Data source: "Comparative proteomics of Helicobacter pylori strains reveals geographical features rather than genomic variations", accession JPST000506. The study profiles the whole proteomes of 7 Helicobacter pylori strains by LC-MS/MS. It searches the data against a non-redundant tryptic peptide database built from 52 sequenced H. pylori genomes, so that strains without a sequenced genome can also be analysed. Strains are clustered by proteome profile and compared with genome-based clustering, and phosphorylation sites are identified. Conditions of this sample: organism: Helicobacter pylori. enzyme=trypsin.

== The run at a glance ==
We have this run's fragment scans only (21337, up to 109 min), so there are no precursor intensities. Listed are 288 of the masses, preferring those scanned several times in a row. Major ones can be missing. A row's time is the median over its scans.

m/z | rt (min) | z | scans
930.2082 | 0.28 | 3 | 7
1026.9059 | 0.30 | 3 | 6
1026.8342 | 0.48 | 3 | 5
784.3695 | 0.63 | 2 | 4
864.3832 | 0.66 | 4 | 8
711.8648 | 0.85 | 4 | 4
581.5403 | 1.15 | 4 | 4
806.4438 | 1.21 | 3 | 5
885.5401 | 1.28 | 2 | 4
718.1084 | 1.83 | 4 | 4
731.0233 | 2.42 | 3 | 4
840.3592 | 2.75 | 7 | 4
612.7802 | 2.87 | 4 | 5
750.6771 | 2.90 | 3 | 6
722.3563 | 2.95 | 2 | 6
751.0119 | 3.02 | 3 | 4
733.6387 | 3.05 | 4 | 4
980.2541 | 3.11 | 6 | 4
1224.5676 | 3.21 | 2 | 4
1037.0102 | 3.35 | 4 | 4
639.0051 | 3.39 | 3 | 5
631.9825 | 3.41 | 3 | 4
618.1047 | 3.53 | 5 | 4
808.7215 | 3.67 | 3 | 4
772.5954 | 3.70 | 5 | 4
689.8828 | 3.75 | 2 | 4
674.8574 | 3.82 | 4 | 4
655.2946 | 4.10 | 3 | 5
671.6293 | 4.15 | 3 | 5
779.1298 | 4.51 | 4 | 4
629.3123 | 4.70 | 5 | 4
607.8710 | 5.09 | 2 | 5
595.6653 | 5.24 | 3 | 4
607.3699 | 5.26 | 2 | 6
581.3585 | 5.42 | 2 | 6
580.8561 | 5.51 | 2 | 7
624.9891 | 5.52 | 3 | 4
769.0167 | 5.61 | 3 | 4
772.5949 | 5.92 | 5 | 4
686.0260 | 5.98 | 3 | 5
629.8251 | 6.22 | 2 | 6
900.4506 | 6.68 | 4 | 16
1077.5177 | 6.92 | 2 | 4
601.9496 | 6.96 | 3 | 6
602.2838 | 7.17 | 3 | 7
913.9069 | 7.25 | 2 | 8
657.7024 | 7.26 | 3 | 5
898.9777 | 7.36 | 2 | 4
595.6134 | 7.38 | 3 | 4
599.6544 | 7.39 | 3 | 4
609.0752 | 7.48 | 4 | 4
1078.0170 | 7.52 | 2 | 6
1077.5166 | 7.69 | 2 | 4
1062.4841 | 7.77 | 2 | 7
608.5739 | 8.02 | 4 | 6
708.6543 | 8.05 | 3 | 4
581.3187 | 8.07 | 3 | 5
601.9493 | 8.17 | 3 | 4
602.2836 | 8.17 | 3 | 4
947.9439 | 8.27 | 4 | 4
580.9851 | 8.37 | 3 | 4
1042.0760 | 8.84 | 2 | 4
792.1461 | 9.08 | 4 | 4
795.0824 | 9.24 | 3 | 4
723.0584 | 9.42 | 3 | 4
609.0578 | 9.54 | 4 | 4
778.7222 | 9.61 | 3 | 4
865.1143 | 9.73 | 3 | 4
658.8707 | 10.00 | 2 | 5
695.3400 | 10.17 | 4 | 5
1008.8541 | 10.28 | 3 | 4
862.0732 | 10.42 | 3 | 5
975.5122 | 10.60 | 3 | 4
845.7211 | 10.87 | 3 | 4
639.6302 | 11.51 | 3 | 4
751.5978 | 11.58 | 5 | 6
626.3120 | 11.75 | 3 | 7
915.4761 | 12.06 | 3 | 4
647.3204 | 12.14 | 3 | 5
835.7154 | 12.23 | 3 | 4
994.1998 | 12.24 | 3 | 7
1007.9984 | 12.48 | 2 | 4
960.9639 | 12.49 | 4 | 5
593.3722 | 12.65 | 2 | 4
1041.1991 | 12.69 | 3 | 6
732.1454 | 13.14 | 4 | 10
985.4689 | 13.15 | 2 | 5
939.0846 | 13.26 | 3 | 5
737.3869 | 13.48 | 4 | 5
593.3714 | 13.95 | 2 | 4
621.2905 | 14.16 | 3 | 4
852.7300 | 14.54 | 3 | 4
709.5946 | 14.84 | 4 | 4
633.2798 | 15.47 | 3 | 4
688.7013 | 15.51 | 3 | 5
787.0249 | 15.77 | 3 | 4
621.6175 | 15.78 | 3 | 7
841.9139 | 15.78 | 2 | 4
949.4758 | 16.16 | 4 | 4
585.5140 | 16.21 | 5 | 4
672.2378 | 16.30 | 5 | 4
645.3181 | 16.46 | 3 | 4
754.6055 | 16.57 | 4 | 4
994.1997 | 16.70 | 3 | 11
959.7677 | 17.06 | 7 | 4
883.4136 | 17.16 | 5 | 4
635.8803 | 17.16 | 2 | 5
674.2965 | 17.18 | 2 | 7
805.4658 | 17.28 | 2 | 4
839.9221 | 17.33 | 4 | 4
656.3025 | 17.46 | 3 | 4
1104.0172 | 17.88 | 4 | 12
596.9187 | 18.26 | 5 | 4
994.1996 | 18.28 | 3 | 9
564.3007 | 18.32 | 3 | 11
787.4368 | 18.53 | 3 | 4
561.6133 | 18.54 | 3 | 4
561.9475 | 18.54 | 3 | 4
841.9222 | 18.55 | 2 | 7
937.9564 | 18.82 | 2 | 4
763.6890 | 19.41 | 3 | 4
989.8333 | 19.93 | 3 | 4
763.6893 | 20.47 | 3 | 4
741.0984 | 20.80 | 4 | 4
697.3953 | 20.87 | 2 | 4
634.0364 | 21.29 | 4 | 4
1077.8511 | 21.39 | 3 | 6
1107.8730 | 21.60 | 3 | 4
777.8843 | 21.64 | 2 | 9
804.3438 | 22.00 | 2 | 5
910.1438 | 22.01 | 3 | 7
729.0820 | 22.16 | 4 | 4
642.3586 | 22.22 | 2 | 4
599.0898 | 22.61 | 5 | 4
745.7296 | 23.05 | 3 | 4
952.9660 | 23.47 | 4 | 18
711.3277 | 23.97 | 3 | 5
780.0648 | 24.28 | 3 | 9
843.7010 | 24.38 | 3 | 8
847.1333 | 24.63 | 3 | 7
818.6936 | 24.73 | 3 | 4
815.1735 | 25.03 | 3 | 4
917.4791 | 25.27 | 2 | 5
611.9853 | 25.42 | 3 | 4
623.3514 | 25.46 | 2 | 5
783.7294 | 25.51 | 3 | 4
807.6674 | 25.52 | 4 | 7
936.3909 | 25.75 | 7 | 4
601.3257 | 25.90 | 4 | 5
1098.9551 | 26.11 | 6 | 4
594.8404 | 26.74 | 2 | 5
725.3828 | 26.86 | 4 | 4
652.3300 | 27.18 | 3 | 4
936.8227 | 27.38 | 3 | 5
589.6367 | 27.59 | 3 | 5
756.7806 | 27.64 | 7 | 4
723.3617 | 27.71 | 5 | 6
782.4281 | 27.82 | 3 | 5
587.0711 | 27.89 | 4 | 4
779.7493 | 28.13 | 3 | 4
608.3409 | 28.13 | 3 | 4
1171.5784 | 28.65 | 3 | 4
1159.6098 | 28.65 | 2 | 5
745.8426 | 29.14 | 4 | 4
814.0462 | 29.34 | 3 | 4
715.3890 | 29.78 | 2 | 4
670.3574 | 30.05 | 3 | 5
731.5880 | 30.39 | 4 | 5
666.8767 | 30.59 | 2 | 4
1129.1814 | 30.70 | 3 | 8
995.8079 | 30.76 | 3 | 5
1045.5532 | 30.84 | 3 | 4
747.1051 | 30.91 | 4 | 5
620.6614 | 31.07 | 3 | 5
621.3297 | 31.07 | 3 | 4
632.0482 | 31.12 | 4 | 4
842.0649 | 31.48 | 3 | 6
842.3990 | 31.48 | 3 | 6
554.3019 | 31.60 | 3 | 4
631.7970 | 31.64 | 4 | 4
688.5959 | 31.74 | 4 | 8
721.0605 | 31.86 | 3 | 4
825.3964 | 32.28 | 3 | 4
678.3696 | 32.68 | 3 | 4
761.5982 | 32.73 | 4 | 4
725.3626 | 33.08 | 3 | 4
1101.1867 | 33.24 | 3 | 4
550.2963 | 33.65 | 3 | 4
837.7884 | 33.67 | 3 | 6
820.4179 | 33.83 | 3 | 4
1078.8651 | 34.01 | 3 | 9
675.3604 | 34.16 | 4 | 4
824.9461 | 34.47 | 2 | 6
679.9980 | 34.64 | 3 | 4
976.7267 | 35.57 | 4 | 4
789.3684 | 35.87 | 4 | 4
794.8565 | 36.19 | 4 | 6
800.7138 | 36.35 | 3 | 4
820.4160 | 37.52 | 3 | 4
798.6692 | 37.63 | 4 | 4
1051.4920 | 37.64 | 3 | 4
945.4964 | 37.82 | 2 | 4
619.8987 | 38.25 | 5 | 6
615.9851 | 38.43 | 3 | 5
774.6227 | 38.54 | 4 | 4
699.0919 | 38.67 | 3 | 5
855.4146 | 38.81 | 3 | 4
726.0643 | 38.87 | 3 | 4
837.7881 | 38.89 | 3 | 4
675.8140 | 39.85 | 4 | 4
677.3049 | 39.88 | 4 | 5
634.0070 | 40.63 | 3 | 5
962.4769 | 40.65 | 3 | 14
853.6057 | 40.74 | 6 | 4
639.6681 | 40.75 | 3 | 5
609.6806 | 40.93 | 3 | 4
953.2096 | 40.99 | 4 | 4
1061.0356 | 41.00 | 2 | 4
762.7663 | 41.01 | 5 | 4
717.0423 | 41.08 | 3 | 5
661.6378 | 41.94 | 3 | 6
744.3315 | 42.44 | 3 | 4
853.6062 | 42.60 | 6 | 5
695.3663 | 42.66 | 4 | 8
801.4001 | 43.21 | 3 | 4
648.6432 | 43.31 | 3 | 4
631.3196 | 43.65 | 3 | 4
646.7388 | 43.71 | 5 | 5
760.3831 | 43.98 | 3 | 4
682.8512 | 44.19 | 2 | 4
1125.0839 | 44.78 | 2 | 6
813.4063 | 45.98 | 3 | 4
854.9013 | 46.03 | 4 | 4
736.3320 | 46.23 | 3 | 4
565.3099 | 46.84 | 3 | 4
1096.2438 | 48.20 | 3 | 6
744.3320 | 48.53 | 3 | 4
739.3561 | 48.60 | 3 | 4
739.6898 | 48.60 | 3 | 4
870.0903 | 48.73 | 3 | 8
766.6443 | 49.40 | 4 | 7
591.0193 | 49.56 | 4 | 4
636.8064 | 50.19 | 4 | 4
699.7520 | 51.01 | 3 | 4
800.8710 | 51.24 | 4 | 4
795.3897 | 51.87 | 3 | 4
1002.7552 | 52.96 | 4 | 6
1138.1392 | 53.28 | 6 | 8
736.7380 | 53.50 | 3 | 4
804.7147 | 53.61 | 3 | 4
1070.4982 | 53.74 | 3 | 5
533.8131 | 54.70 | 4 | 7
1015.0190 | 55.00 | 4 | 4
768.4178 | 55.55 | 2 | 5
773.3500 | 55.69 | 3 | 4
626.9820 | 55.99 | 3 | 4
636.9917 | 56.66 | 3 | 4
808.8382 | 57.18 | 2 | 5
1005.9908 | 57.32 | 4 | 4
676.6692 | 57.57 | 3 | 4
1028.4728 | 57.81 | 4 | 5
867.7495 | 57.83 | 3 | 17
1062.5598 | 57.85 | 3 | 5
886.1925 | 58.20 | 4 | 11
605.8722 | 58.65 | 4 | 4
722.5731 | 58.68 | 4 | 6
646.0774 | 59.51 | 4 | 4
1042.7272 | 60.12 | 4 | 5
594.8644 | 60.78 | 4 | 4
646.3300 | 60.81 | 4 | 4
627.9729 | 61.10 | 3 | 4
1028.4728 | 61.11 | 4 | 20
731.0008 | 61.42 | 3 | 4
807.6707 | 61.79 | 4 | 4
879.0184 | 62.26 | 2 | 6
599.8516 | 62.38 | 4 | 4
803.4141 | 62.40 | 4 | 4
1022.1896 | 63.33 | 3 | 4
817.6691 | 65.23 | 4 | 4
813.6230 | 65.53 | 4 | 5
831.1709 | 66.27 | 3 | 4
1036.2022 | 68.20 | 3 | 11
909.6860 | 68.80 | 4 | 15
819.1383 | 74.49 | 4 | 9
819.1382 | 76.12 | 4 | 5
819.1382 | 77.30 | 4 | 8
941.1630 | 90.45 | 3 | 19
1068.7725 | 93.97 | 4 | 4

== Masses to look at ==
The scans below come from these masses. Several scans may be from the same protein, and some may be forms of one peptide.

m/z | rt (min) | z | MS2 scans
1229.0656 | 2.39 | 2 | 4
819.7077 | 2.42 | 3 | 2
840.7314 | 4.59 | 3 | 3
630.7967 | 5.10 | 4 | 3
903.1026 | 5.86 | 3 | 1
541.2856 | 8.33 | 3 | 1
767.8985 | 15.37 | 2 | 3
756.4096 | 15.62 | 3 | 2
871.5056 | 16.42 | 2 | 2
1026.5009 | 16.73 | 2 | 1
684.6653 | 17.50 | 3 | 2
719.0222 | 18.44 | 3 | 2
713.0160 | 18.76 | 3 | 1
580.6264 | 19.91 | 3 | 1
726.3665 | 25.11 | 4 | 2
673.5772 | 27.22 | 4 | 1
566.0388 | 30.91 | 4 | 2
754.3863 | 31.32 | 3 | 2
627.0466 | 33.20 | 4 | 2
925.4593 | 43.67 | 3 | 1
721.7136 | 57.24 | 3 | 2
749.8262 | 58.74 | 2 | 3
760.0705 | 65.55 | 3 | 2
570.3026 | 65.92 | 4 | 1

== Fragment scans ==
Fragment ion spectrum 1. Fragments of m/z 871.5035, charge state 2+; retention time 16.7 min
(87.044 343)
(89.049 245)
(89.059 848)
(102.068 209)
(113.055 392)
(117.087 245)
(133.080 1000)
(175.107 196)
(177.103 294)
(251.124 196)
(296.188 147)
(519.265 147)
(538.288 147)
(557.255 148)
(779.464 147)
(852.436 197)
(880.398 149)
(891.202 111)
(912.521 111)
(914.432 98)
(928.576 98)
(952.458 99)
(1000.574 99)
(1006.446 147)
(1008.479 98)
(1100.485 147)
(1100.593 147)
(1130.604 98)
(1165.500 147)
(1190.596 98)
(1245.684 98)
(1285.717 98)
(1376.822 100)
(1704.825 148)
Assigned peaks: no ion series assigned
Ranked matches: not identified

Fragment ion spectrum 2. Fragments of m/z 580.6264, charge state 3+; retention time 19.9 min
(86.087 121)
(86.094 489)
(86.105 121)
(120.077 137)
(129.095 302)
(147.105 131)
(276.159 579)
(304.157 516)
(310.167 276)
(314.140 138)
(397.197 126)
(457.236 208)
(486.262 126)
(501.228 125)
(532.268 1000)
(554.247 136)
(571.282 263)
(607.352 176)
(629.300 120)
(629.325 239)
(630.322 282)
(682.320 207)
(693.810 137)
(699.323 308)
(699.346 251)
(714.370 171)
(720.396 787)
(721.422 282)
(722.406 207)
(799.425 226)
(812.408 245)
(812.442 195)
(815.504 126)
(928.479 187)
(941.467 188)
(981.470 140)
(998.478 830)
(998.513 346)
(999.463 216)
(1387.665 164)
Assigned peaks: 457.236: y3 | 571.282: y4 | 699.346: y5 | 812.442: y6 | 941.467: y7 | 998.478: y8 | 304.157: b2 | 532.268: b4 | 629.325: b5 | 799.425: b7 | 928.479: b8 | 554.247: y4-NH3 | 682.320: y5-NH3 | 981.470: y8-NH3 | 86.094: L/I immonium | 120.077: F immonium
Ranked matches:
* (+57.02)-VFLDPLGEIQNFYK (prob. 75%)
Source protein: Adenylate kinase (adk, A0A439BQM5), if the peptide is right

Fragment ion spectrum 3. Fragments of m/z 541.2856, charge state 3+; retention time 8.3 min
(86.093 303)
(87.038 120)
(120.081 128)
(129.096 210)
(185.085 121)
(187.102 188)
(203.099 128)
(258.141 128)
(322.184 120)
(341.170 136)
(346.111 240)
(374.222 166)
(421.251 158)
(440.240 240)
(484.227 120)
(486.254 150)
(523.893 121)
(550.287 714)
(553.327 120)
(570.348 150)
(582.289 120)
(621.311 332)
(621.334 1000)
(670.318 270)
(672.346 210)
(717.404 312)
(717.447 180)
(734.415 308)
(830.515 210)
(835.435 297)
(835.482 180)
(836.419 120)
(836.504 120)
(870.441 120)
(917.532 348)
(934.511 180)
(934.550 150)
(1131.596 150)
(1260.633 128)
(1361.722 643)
Assigned peaks: 322.184: y2 | 421.251: y3 | 621.334: y5 | 734.415: y6 | 835.482: y7 | 934.550: y8 | 717.404: y6-NH3 | 870.441: b9-H2O | 203.099: a2 | 120.081: F immonium
Ranked matches:
* ETSLASVVTIAEVFR (prob. 90%)
Source protein: Amino acid ABC transporter permease (RGC53_03980, A0AAW8XF69)

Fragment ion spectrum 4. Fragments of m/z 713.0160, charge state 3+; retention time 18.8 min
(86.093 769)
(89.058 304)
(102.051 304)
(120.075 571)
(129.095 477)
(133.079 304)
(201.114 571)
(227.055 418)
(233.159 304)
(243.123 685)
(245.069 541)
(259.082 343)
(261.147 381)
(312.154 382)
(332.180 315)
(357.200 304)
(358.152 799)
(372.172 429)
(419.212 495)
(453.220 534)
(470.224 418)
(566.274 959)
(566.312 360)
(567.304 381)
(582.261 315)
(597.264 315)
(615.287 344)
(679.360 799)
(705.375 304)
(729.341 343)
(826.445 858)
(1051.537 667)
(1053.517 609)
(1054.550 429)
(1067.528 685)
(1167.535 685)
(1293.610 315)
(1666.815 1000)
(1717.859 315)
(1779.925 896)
Assigned peaks: 826.445: y7 | 1666.815: y14 | 1779.925: y15 | 729.341: b6 | 201.114: y4-H2O²⁺ | 1067.528: b9-H2O | 1293.610: b11-H2O | 470.224: internal-KDPE | 86.093: L/I immonium
Ranked matches:
* EDLLEELKDPEFLFSANK (prob. 60%)
Source protein: Type III restriction-modification system DNA endonuclease res (A0A6F8EKP1), if the peptide is right

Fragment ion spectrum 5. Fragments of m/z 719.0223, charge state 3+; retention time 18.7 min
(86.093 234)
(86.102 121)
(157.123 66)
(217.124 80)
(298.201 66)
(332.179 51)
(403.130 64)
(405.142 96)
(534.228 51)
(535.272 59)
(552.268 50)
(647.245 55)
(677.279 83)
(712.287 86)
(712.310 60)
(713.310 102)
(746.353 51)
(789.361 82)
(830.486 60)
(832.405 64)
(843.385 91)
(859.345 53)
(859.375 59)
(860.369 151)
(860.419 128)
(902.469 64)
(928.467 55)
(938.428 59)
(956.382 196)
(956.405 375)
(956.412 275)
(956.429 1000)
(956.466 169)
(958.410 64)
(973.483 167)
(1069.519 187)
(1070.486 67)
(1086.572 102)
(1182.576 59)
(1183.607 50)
Assigned peaks: 552.268: y4 | 712.310: y5 | 859.375: y6 | 956.429: y7 | 1069.519: y8 | 1182.576: y9 | 860.419: b8 | 973.483: b9 | 1086.572: b10 | 843.385: b8-NH3 | 956.466: b9-NH3
Ranked matches:
* ALIANDDFILLPFC(+57.02)QNYK (prob. 90%)
Source protein: Phosphoribosylamine--glycine ligase (purD, O25817)

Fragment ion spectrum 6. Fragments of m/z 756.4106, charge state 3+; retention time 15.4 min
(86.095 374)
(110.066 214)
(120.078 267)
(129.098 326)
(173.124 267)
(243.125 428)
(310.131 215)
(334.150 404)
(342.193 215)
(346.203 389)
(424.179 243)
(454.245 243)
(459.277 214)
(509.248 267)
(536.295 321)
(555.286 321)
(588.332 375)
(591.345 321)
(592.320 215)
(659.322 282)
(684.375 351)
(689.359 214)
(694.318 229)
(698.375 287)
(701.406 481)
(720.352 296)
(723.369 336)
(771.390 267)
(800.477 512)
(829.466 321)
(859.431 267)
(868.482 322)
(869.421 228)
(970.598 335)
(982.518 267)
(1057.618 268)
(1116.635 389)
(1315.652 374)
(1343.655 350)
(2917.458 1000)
Assigned peaks: 346.203: y3 | 588.332: y5 | 701.406: y6 | 800.477: y7 | 970.598: y9 | 1057.618: y10 | 868.482: b8 | 982.518: b10 | 684.375: y6-NH3 | 173.124: a2 | 86.095: L/I immonium
Ranked matches:
* SIETPNLLGGVESGLVLEIQAK (prob. 90%)
Source protein: DUF342 domain-containing protein (HG562_04470, A0AAE7P6C7)

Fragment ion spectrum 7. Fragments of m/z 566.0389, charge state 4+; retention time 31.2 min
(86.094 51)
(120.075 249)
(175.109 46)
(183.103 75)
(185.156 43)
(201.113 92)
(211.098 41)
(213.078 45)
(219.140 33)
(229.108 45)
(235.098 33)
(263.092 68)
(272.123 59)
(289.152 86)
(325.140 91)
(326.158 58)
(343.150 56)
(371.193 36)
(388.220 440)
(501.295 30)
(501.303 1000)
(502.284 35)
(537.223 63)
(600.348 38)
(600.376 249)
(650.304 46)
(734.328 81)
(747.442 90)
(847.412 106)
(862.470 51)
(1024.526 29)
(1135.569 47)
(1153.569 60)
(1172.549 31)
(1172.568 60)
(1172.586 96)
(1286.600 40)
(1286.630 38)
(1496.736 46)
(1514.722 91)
Assigned peaks: 501.303: y4 | 600.376: y5 | 747.442: y6 | 862.470: y7 | 1024.526: b9 | 1153.569: b10 | 1514.722: b13 | 537.223: b5-H2O | 650.304: b6-H2O | 86.094: L/I immonium
Ranked matches:
* EVNPDIIKDEVFDFVIVNR (prob. 90%)
Source protein: Sodium:calcium antiporter (BB468_04560, A0AB36S3T6)

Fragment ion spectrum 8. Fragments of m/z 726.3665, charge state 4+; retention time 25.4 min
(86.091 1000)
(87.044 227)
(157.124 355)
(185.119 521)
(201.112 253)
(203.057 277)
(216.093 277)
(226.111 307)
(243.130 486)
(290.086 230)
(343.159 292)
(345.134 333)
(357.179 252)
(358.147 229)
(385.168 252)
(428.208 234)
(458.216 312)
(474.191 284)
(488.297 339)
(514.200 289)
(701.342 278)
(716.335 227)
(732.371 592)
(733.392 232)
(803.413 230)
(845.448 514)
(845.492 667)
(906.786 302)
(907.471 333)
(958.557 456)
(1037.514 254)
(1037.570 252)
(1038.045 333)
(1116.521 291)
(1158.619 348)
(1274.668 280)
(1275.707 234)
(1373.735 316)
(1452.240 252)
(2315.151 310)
Assigned peaks: 958.557: y8 | 1274.668: y11 | 1373.735: y12 | 1158.619: y20²⁺ | 906.786: y24³⁺ | 716.335: b7
Ranked matches:
* IASDSLEISQEIDKVSNDILEDVNKK (prob. 60%)
Source protein: Methyl-accepting chemotaxis protein (F7218_01865, A0A7K1NZI7), if the peptide is right

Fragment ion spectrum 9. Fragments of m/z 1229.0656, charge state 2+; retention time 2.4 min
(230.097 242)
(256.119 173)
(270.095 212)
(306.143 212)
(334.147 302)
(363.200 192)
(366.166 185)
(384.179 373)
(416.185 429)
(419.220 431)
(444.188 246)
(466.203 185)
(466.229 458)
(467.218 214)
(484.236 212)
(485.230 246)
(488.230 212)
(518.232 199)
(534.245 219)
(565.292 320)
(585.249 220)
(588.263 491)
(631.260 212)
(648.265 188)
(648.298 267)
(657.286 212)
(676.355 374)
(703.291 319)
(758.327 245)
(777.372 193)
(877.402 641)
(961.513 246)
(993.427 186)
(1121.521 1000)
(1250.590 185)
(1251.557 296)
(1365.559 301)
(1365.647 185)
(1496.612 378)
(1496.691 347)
Assigned peaks: 419.220: y4 | 534.245: y5 | 648.298: y6 | 877.402: y8 | 1121.521: y10 | 1496.612: y13 | 961.513: b8 | 631.260: y6-NH3
Ranked matches:
* ATTQWFILMDEPFTQNDGSQK (prob. 90%)
Source protein: a variant or close relative of Isoleucine--tRNA ligase (ileS, P56456)

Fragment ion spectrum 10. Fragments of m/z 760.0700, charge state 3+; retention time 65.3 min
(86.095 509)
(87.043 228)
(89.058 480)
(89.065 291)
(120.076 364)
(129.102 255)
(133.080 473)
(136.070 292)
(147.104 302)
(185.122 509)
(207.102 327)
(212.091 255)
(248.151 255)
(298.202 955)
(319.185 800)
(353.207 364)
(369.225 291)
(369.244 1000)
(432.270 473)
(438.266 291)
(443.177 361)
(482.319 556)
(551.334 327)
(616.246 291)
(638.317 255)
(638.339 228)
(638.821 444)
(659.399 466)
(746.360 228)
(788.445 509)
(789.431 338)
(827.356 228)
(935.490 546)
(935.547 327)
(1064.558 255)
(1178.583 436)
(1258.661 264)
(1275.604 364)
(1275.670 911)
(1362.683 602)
Assigned peaks: 659.399: y6 | 788.445: y7 | 1064.558: y9 | 1178.583: y10 | 1275.670: y11 | 638.339: y11²⁺ | 1362.683: y12 | 369.244: b4 | 129.102: y1-H2O | 746.360: y13-H2O²⁺ | 86.095: L/I immonium
Ranked matches:
* IALAILSSFSPNEFENIIATK (prob. 90%)
Source protein: Holliday junction branch migration complex subunit RuvA (ruvA, Q9ZKW9)

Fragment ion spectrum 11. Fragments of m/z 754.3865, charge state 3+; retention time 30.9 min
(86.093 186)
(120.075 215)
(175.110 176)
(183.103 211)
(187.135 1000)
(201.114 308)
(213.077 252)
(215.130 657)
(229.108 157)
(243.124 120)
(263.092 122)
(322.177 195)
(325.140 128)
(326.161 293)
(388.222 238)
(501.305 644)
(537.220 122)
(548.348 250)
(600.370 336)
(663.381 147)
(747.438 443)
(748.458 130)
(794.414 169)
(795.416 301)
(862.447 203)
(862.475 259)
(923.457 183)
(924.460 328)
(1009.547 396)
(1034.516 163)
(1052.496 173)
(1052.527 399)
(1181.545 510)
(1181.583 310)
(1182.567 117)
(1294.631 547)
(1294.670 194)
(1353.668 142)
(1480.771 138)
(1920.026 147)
The same neutral mass as scan 7, in a different charge state and at about the same time. Shared peaks include that scan's y4, y5, y6 and y7.
Assigned peaks: 388.222: y3 | 501.305: y4 | 600.370: y5 | 747.438: y6 | 862.475: y7 | 1009.547: y8 | 1480.771: y12 | 537.220: b5-H2O | 86.093: L/I immonium
Ranked matches:
* EVNPDIIKDEVFDFVIVNR (prob. 90%)
Source protein: Sodium:calcium antiporter (BB468_04560, A0AB36S3T6)
Likely interfering peptide: TIIEQEMDLLFR, 2+, precursor 754.38. Ions: 548.348: y4 | 663.381: y5 | 794.414: y6 | 923.457: y7

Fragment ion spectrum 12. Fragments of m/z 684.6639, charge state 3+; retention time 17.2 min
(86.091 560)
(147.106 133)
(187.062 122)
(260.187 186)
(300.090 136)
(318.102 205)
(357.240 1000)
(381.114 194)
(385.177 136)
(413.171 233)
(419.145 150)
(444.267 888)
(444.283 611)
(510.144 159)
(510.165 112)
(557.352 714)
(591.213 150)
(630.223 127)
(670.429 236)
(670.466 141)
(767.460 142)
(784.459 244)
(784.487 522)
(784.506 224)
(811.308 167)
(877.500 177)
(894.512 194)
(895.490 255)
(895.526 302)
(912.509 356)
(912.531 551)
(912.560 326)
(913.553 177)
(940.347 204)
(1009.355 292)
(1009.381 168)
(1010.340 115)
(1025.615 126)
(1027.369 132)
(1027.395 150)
Assigned peaks: 444.283: y4 | 784.487: y7 | 912.560: y8 | 811.308: b7 | 940.347: b8 | 1027.395: b9 | 767.460: y7-NH3 | 895.526: y8-NH3 | 1009.381: b9-H2O | 510.165: internal-C(+57.02)GYE
Ranked matches:
* EGMLC(+57.02)GYESIQNLLSPLK (prob. 90%)
Source protein: Cag pathogenicity island protein (HP0522, Q75XQ7)

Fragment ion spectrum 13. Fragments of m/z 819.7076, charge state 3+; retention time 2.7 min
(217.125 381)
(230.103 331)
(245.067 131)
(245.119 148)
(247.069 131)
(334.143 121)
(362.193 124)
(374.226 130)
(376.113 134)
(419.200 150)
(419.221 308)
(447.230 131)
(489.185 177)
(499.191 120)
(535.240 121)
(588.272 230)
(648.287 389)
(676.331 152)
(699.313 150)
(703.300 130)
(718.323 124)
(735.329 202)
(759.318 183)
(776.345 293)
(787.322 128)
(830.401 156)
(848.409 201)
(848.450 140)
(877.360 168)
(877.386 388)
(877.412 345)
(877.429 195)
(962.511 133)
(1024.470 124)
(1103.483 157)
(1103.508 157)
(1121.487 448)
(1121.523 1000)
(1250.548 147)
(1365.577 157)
Same neutral mass as scan 9, at another charge and at about the same time. Recurring here: that scan's y4, y6, y8 and y10.
Assigned peaks: 419.221: y4 | 648.287: y6 | 776.345: y7 | 877.386: y8 | 1024.470: y9 | 1121.523: y10 | 1250.548: y11 | 1365.577: y12 | 588.272: b5 | 735.329: b6 | 848.409: b7 | 759.318: y7-NH3 | 1103.508: y10-H2O | 718.323: b6-NH3 | 830.401: b7-H2O | 376.113: internal-MDE | 703.300: internal-PFTQND
Ranked matches:
* ATTQWFILMDEPFTQNDGSQK (prob. 90%)
Source protein: a variant or close relative of Isoleucine--tRNA ligase (ileS, P56456)

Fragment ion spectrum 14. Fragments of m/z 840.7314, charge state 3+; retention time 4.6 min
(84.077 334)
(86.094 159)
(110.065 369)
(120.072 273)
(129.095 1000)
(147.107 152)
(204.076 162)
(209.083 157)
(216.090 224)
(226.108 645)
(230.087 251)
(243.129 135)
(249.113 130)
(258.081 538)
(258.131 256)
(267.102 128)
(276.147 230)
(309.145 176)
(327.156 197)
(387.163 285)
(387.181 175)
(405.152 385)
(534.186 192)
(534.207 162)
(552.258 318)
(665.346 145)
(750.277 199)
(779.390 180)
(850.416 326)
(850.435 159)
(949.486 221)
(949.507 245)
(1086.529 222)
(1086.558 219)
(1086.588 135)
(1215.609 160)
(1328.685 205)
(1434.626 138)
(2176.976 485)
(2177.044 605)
Assigned peaks: 552.258: y4 | 665.346: y5 | 779.390: y6 | 850.435: y7 | 949.507: y8 | 1086.558: y9 | 1215.609: y10 | 1328.685: y11 | 2177.044: y18 | 387.181: y3-H2O | 750.277: internal-PC(+57.02)FESE | 86.094: L/I immonium
Ranked matches:
* TNKPC(+57.02)FESEVLEHVANLFEEK (prob. 90%)
Source protein: a variant or close relative of Isoleucine--tRNA ligase (ileS, P56456)

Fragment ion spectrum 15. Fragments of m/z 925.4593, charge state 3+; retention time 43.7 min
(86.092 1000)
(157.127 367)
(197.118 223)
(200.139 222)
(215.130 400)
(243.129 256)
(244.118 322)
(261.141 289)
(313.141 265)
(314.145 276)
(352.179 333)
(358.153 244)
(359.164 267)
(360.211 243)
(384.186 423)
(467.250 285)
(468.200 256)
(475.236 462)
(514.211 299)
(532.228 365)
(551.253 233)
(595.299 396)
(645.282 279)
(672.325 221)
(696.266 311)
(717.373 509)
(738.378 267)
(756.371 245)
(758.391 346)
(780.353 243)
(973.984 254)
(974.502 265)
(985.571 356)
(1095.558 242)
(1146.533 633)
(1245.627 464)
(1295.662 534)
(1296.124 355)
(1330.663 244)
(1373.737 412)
Assigned peaks: 717.373: y6 | 1245.627: y11 | 1373.737: y12 | 1295.662: y23²⁺ | 756.371: b14-H2O²⁺
Ranked matches:
* IASDSLEISQEIDKVSNDILEDVNK (prob. 60%)
Source protein: Methyl-accepting chemotaxis protein (F7218_01865, A0A7K1NZI7), if the peptide is right

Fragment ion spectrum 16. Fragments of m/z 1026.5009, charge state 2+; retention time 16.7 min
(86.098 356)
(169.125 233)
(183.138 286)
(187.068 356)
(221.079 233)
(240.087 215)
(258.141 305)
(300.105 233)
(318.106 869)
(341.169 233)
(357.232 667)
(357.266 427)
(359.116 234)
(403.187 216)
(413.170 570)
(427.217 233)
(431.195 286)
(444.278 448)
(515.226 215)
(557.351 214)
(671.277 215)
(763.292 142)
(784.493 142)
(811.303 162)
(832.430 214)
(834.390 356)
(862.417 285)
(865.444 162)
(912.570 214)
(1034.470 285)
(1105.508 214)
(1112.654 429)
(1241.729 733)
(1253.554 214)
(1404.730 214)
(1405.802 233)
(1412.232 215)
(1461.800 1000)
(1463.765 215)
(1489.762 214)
Same neutral mass as scan 12, in a different charge state. Recurring here: that scan's b7, y4 and y7.
Assigned peaks: 444.278: y4 | 784.493: y7 | 1112.654: y10 | 1241.729: y11 | 1461.800: y13 | 318.106: b3 | 431.195: b4 | 811.303: b7 | 300.105: b3-H2O | 86.098: L/I immonium
Ranked matches:
* EGMLC(+57.02)GYESIQNLLSPLK (prob. 90%)
Source protein: Cag pathogenicity island protein (HP0522, Q75XQ7)

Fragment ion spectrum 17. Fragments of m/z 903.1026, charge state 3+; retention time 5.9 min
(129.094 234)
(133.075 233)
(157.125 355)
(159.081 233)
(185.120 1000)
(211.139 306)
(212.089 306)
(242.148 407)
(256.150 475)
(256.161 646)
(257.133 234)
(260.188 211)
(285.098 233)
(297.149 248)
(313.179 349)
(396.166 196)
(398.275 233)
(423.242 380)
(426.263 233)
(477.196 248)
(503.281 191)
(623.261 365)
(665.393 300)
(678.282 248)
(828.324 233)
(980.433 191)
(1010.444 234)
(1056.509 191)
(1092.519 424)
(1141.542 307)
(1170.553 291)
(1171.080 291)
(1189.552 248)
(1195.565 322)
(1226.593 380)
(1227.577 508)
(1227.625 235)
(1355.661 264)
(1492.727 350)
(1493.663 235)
Assigned peaks: 665.393: y5 | 1226.593: y10 | 1355.661: y11 | 1492.727: y12 | 1141.542: y19²⁺ | 256.161: b3 | 426.263: b5
Ranked matches:
* LAALGVVDSEIM(+15.99)HEFNANDLEYLK (prob. 90%)
Source protein: a variant or close relative of Isoleucine--tRNA ligase (ileS, P56456)

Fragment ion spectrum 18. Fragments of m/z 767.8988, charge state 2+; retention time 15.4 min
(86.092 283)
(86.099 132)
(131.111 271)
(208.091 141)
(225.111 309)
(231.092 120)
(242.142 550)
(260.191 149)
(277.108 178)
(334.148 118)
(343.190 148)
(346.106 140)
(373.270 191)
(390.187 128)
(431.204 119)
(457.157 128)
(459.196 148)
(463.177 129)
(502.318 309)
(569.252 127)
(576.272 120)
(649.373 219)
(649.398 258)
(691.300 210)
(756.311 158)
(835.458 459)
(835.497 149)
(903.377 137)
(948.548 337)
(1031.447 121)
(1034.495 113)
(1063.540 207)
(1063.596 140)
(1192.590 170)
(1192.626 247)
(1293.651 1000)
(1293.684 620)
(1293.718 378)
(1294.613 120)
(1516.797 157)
Assigned peaks: 502.318: y4 | 649.398: y5 | 835.458: y6 | 948.548: y7 | 1063.596: y8 | 1192.626: y9 | 1293.684: y10 | 569.252: b5-H2O | 86.099: L/I immonium
Ranked matches:
* LQTEDLWFEILK (prob. 99%)
Source protein: DUF342 domain-containing protein (HG562_04470, A0AAE7P6C7)

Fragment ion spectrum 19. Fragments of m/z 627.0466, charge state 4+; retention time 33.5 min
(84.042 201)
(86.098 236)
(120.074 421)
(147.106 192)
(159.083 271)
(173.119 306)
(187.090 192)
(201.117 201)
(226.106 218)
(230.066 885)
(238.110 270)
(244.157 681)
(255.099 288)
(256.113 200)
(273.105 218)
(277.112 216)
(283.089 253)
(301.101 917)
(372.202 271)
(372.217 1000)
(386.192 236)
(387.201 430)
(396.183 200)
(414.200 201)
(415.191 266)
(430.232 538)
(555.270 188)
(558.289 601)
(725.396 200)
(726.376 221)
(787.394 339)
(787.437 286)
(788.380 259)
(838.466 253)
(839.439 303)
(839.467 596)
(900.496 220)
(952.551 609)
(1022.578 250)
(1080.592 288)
Assigned peaks: 372.217: y3 | 900.496: y7 | 387.201: b3 | 86.098: L/I immonium
Ranked matches:
* SLWMFEEQIDPASALTQWPQK (prob. 60%)
Source protein: a variant or close relative of 4Fe-4S binding protein (porD, G5EAS0), if the peptide is right

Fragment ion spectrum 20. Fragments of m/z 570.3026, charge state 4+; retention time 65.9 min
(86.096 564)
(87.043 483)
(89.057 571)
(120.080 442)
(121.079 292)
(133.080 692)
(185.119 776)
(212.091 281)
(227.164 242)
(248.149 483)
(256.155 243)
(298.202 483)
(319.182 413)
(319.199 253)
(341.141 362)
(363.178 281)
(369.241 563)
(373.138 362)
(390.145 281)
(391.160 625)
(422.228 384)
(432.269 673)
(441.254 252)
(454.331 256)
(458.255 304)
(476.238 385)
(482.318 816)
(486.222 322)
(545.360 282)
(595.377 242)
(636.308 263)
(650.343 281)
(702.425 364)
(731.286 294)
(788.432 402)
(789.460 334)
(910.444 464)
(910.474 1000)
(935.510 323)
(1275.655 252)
Assigned peaks: 319.199: y3 | 545.360: y5 | 935.510: y8 | 1275.655: y11 | 86.096: L/I immonium | 120.080: F immonium
Ranked matches:
* IALAILSSFSPNEFENIIATK (prob. 60%)
Source protein: Holliday junction branch migration complex subunit RuvA (ruvA, Q9ZKW9), if the peptide is right

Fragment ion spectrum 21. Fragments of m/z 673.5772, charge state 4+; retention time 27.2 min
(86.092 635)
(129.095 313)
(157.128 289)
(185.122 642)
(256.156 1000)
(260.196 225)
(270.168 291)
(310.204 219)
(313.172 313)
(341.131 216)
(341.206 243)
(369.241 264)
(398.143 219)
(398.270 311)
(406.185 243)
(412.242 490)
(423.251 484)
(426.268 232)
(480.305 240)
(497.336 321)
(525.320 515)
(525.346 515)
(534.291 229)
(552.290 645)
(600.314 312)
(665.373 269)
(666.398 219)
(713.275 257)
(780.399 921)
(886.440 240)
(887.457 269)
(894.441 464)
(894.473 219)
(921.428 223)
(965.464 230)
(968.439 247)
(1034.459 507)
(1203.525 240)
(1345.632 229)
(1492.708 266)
Assigned peaks: 260.196: y2 | 423.251: y3 | 552.290: y4 | 665.373: y5 | 780.399: y6 | 894.441: y7 | 1492.708: y12 | 1034.459: y17²⁺ | 369.241: b4 | 426.268: b5 | 525.346: b6 | 534.291: y4-H2O | 968.439: y16-NH3²⁺ | 398.270: a5
Ranked matches:
* LAALGVVDSEIMHEFNANDLEYLK (prob. 90%)
Source protein: a variant or close relative of Isoleucine--tRNA ligase (ileS, P56456)

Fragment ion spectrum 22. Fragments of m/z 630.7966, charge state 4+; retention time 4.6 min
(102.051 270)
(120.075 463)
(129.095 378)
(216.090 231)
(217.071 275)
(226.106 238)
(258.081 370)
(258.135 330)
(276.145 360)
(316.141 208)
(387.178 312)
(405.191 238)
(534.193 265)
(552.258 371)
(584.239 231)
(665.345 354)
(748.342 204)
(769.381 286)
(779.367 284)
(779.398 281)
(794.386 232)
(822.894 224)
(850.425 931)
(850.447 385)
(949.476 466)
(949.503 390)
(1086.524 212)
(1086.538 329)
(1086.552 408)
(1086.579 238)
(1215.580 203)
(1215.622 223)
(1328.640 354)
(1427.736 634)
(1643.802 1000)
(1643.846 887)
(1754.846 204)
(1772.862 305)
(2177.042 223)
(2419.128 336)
Same neutral mass as scan 14, at another charge and at about the same time. Recurring here: that scan's y4, y5, y6, y7, y8, y9 and y18.
Assigned peaks: 405.191: y3 | 552.258: y4 | 665.345: y5 | 779.398: y6 | 850.425: y7 | 949.503: y8 | 1086.552: y9 | 1215.580: y10 | 1427.736: y12 | 1643.846: y14 | 1772.862: y15 | 2177.042: y18 | 2419.128: y20 | 748.342: b6 | 387.178: y3-H2O | 1754.846: y15-H2O | 584.239: b5-NH3
Ranked matches:
* TNKPC(+57.02)FESEVLEHVANLFEEK (prob. 99%)
Source protein: a variant or close relative of Isoleucine--tRNA ligase (ileS, P56456)

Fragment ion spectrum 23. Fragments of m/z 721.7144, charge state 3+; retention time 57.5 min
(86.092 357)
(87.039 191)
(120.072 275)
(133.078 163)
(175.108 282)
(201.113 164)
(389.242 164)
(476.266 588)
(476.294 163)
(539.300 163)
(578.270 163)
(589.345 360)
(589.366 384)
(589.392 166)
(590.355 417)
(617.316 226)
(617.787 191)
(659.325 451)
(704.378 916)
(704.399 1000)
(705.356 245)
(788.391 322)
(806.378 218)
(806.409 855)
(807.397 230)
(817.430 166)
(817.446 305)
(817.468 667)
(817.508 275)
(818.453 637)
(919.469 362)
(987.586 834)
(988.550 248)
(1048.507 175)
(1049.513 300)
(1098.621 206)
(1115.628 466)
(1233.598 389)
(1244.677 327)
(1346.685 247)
Assigned peaks: 389.242: y3 | 589.366: y5 | 704.399: y6 | 817.468: y7 | 987.586: y9 | 1115.628: y10 | 1244.677: y11 | 659.325: b6 | 806.409: b7 | 919.469: b8 | 1048.507: b9 | 1233.598: b11 | 617.316: b11²⁺ | 1346.685: b12 | 1098.621: y10-NH3 | 788.391: b7-H2O
Ranked matches:
* KNEVTSFIEQGLLDLSITR (prob. 99%)
Source protein: Methionine--tRNA ligase (metG, P56127)

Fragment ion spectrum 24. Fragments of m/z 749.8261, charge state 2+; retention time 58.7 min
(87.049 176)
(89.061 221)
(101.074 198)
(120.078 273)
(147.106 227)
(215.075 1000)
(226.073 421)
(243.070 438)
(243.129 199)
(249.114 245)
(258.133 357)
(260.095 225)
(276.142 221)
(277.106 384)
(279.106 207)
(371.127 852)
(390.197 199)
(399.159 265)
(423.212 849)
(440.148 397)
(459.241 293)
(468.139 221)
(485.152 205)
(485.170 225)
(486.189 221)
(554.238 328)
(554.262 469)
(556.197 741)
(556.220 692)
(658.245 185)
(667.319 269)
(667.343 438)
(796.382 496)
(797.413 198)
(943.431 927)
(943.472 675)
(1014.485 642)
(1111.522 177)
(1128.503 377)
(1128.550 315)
Assigned peaks: 554.262: y4 | 667.343: y5 | 796.382: y6 | 943.472: y7 | 1014.485: y8 | 1128.550: y9 | 556.220: b5 | 1111.522: y9-NH3
Ranked matches:
* C(+57.02)VQ(-17.03)NAFEIMFEK (prob. 50%)
* C(+57.02)VQN(-17.03)AFEIMFEK (prob. 25%)
Source protein: Methionine--tRNA ligase (metG, P56127), if the peptide is right

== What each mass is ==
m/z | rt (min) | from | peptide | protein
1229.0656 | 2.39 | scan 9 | ATTQWFILMDEPFTQNDGSQK | a variant or close relative of ileS
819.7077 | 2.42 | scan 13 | ATTQWFILMDEPFTQNDGSQK | a variant or close relative of ileS
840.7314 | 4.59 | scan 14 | TNKPC(+57.02)FESEVLEHVANLFEEK | a variant or close relative of ileS
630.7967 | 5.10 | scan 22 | TNKPC(+57.02)FESEVLEHVANLFEEK | a variant or close relative of ileS
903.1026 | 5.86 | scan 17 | LAALGVVDSEIM(+15.99)HEFNANDLEYLK | a variant or close relative of ileS
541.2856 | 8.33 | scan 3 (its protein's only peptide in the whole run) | ETSLASVVTIAEVFR | Amino acid ABC transporter permease (A0AAW8XF69) (rests on one peptide)
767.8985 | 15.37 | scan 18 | LQTEDLWFEILK | DUF342 domain-containing protein (A0AAE7P6C7)
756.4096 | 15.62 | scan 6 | SIETPNLLGGVESGLVLEIQAK | DUF342 domain-containing protein (A0AAE7P6C7)
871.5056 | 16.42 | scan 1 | no label | -
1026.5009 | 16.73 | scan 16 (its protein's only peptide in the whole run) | EGMLC(+57.02)GYESIQNLLSPLK | Cag pathogenicity island protein (Q75XQ7) (rests on one peptide)
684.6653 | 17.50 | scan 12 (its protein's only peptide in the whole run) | EGMLC(+57.02)GYESIQNLLSPLK | Cag pathogenicity island protein (Q75XQ7) (rests on one peptide)
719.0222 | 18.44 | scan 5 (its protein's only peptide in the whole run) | ALIANDDFILLPFC(+57.02)QNYK | purD (rests on one peptide)
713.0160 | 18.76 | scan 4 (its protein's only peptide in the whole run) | EDLLEELKDPEFLFSANK (uncertain) | Type III restriction-modification system DNA endonuclease res (A0A6F8EKP1), if the peptide is right (rests on one peptide)
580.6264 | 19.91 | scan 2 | (+57.02)-VFLDPLGEIQNFYK (uncertain) | adk, if the peptide is right
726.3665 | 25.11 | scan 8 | IASDSLEISQEIDKVSNDILEDVNKK (uncertain) | Methyl-accepting chemotaxis protein (A0A7K1NZI7), if the peptide is right
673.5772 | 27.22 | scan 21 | LAALGVVDSEIMHEFNANDLEYLK | a variant or close relative of ileS
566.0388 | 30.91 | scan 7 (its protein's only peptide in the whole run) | EVNPDIIKDEVFDFVIVNR | Sodium:calcium antiporter (A0AB36S3T6) (rests on one peptide)
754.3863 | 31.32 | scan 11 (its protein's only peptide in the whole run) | EVNPDIIKDEVFDFVIVNR | Sodium:calcium antiporter (A0AB36S3T6) (rests on one peptide)
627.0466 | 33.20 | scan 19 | SLWMFEEQIDPASALTQWPQK (uncertain) | a variant or close relative of porD, if the peptide is right
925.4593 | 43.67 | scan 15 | IASDSLEISQEIDKVSNDILEDVNK (uncertain) | Methyl-accepting chemotaxis protein (A0A7K1NZI7), if the peptide is right
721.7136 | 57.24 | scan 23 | KNEVTSFIEQGLLDLSITR | metG
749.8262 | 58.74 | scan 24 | C(+57.02)VQ(-17.03)NAFEIMFEK (only a guess) | metG, if the peptide is right
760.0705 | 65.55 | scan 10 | IALAILSSFSPNEFENIIATK | ruvA
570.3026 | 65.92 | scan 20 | IALAILSSFSPNEFENIIATK (uncertain) | ruvA, if the peptide is right

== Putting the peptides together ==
- Scans 6 and 18: 2 peptides of DUF342 domain-containing protein (HG562_04470, A0AAE7P6C7). These scans cover residues 30-41 and 299-320 of its 614 residues.
- Scans 9, 13, 14, 17, 21 and 22: 3 peptides of Isoleucine--tRNA ligase (ileS, P56456) or of its close relatives.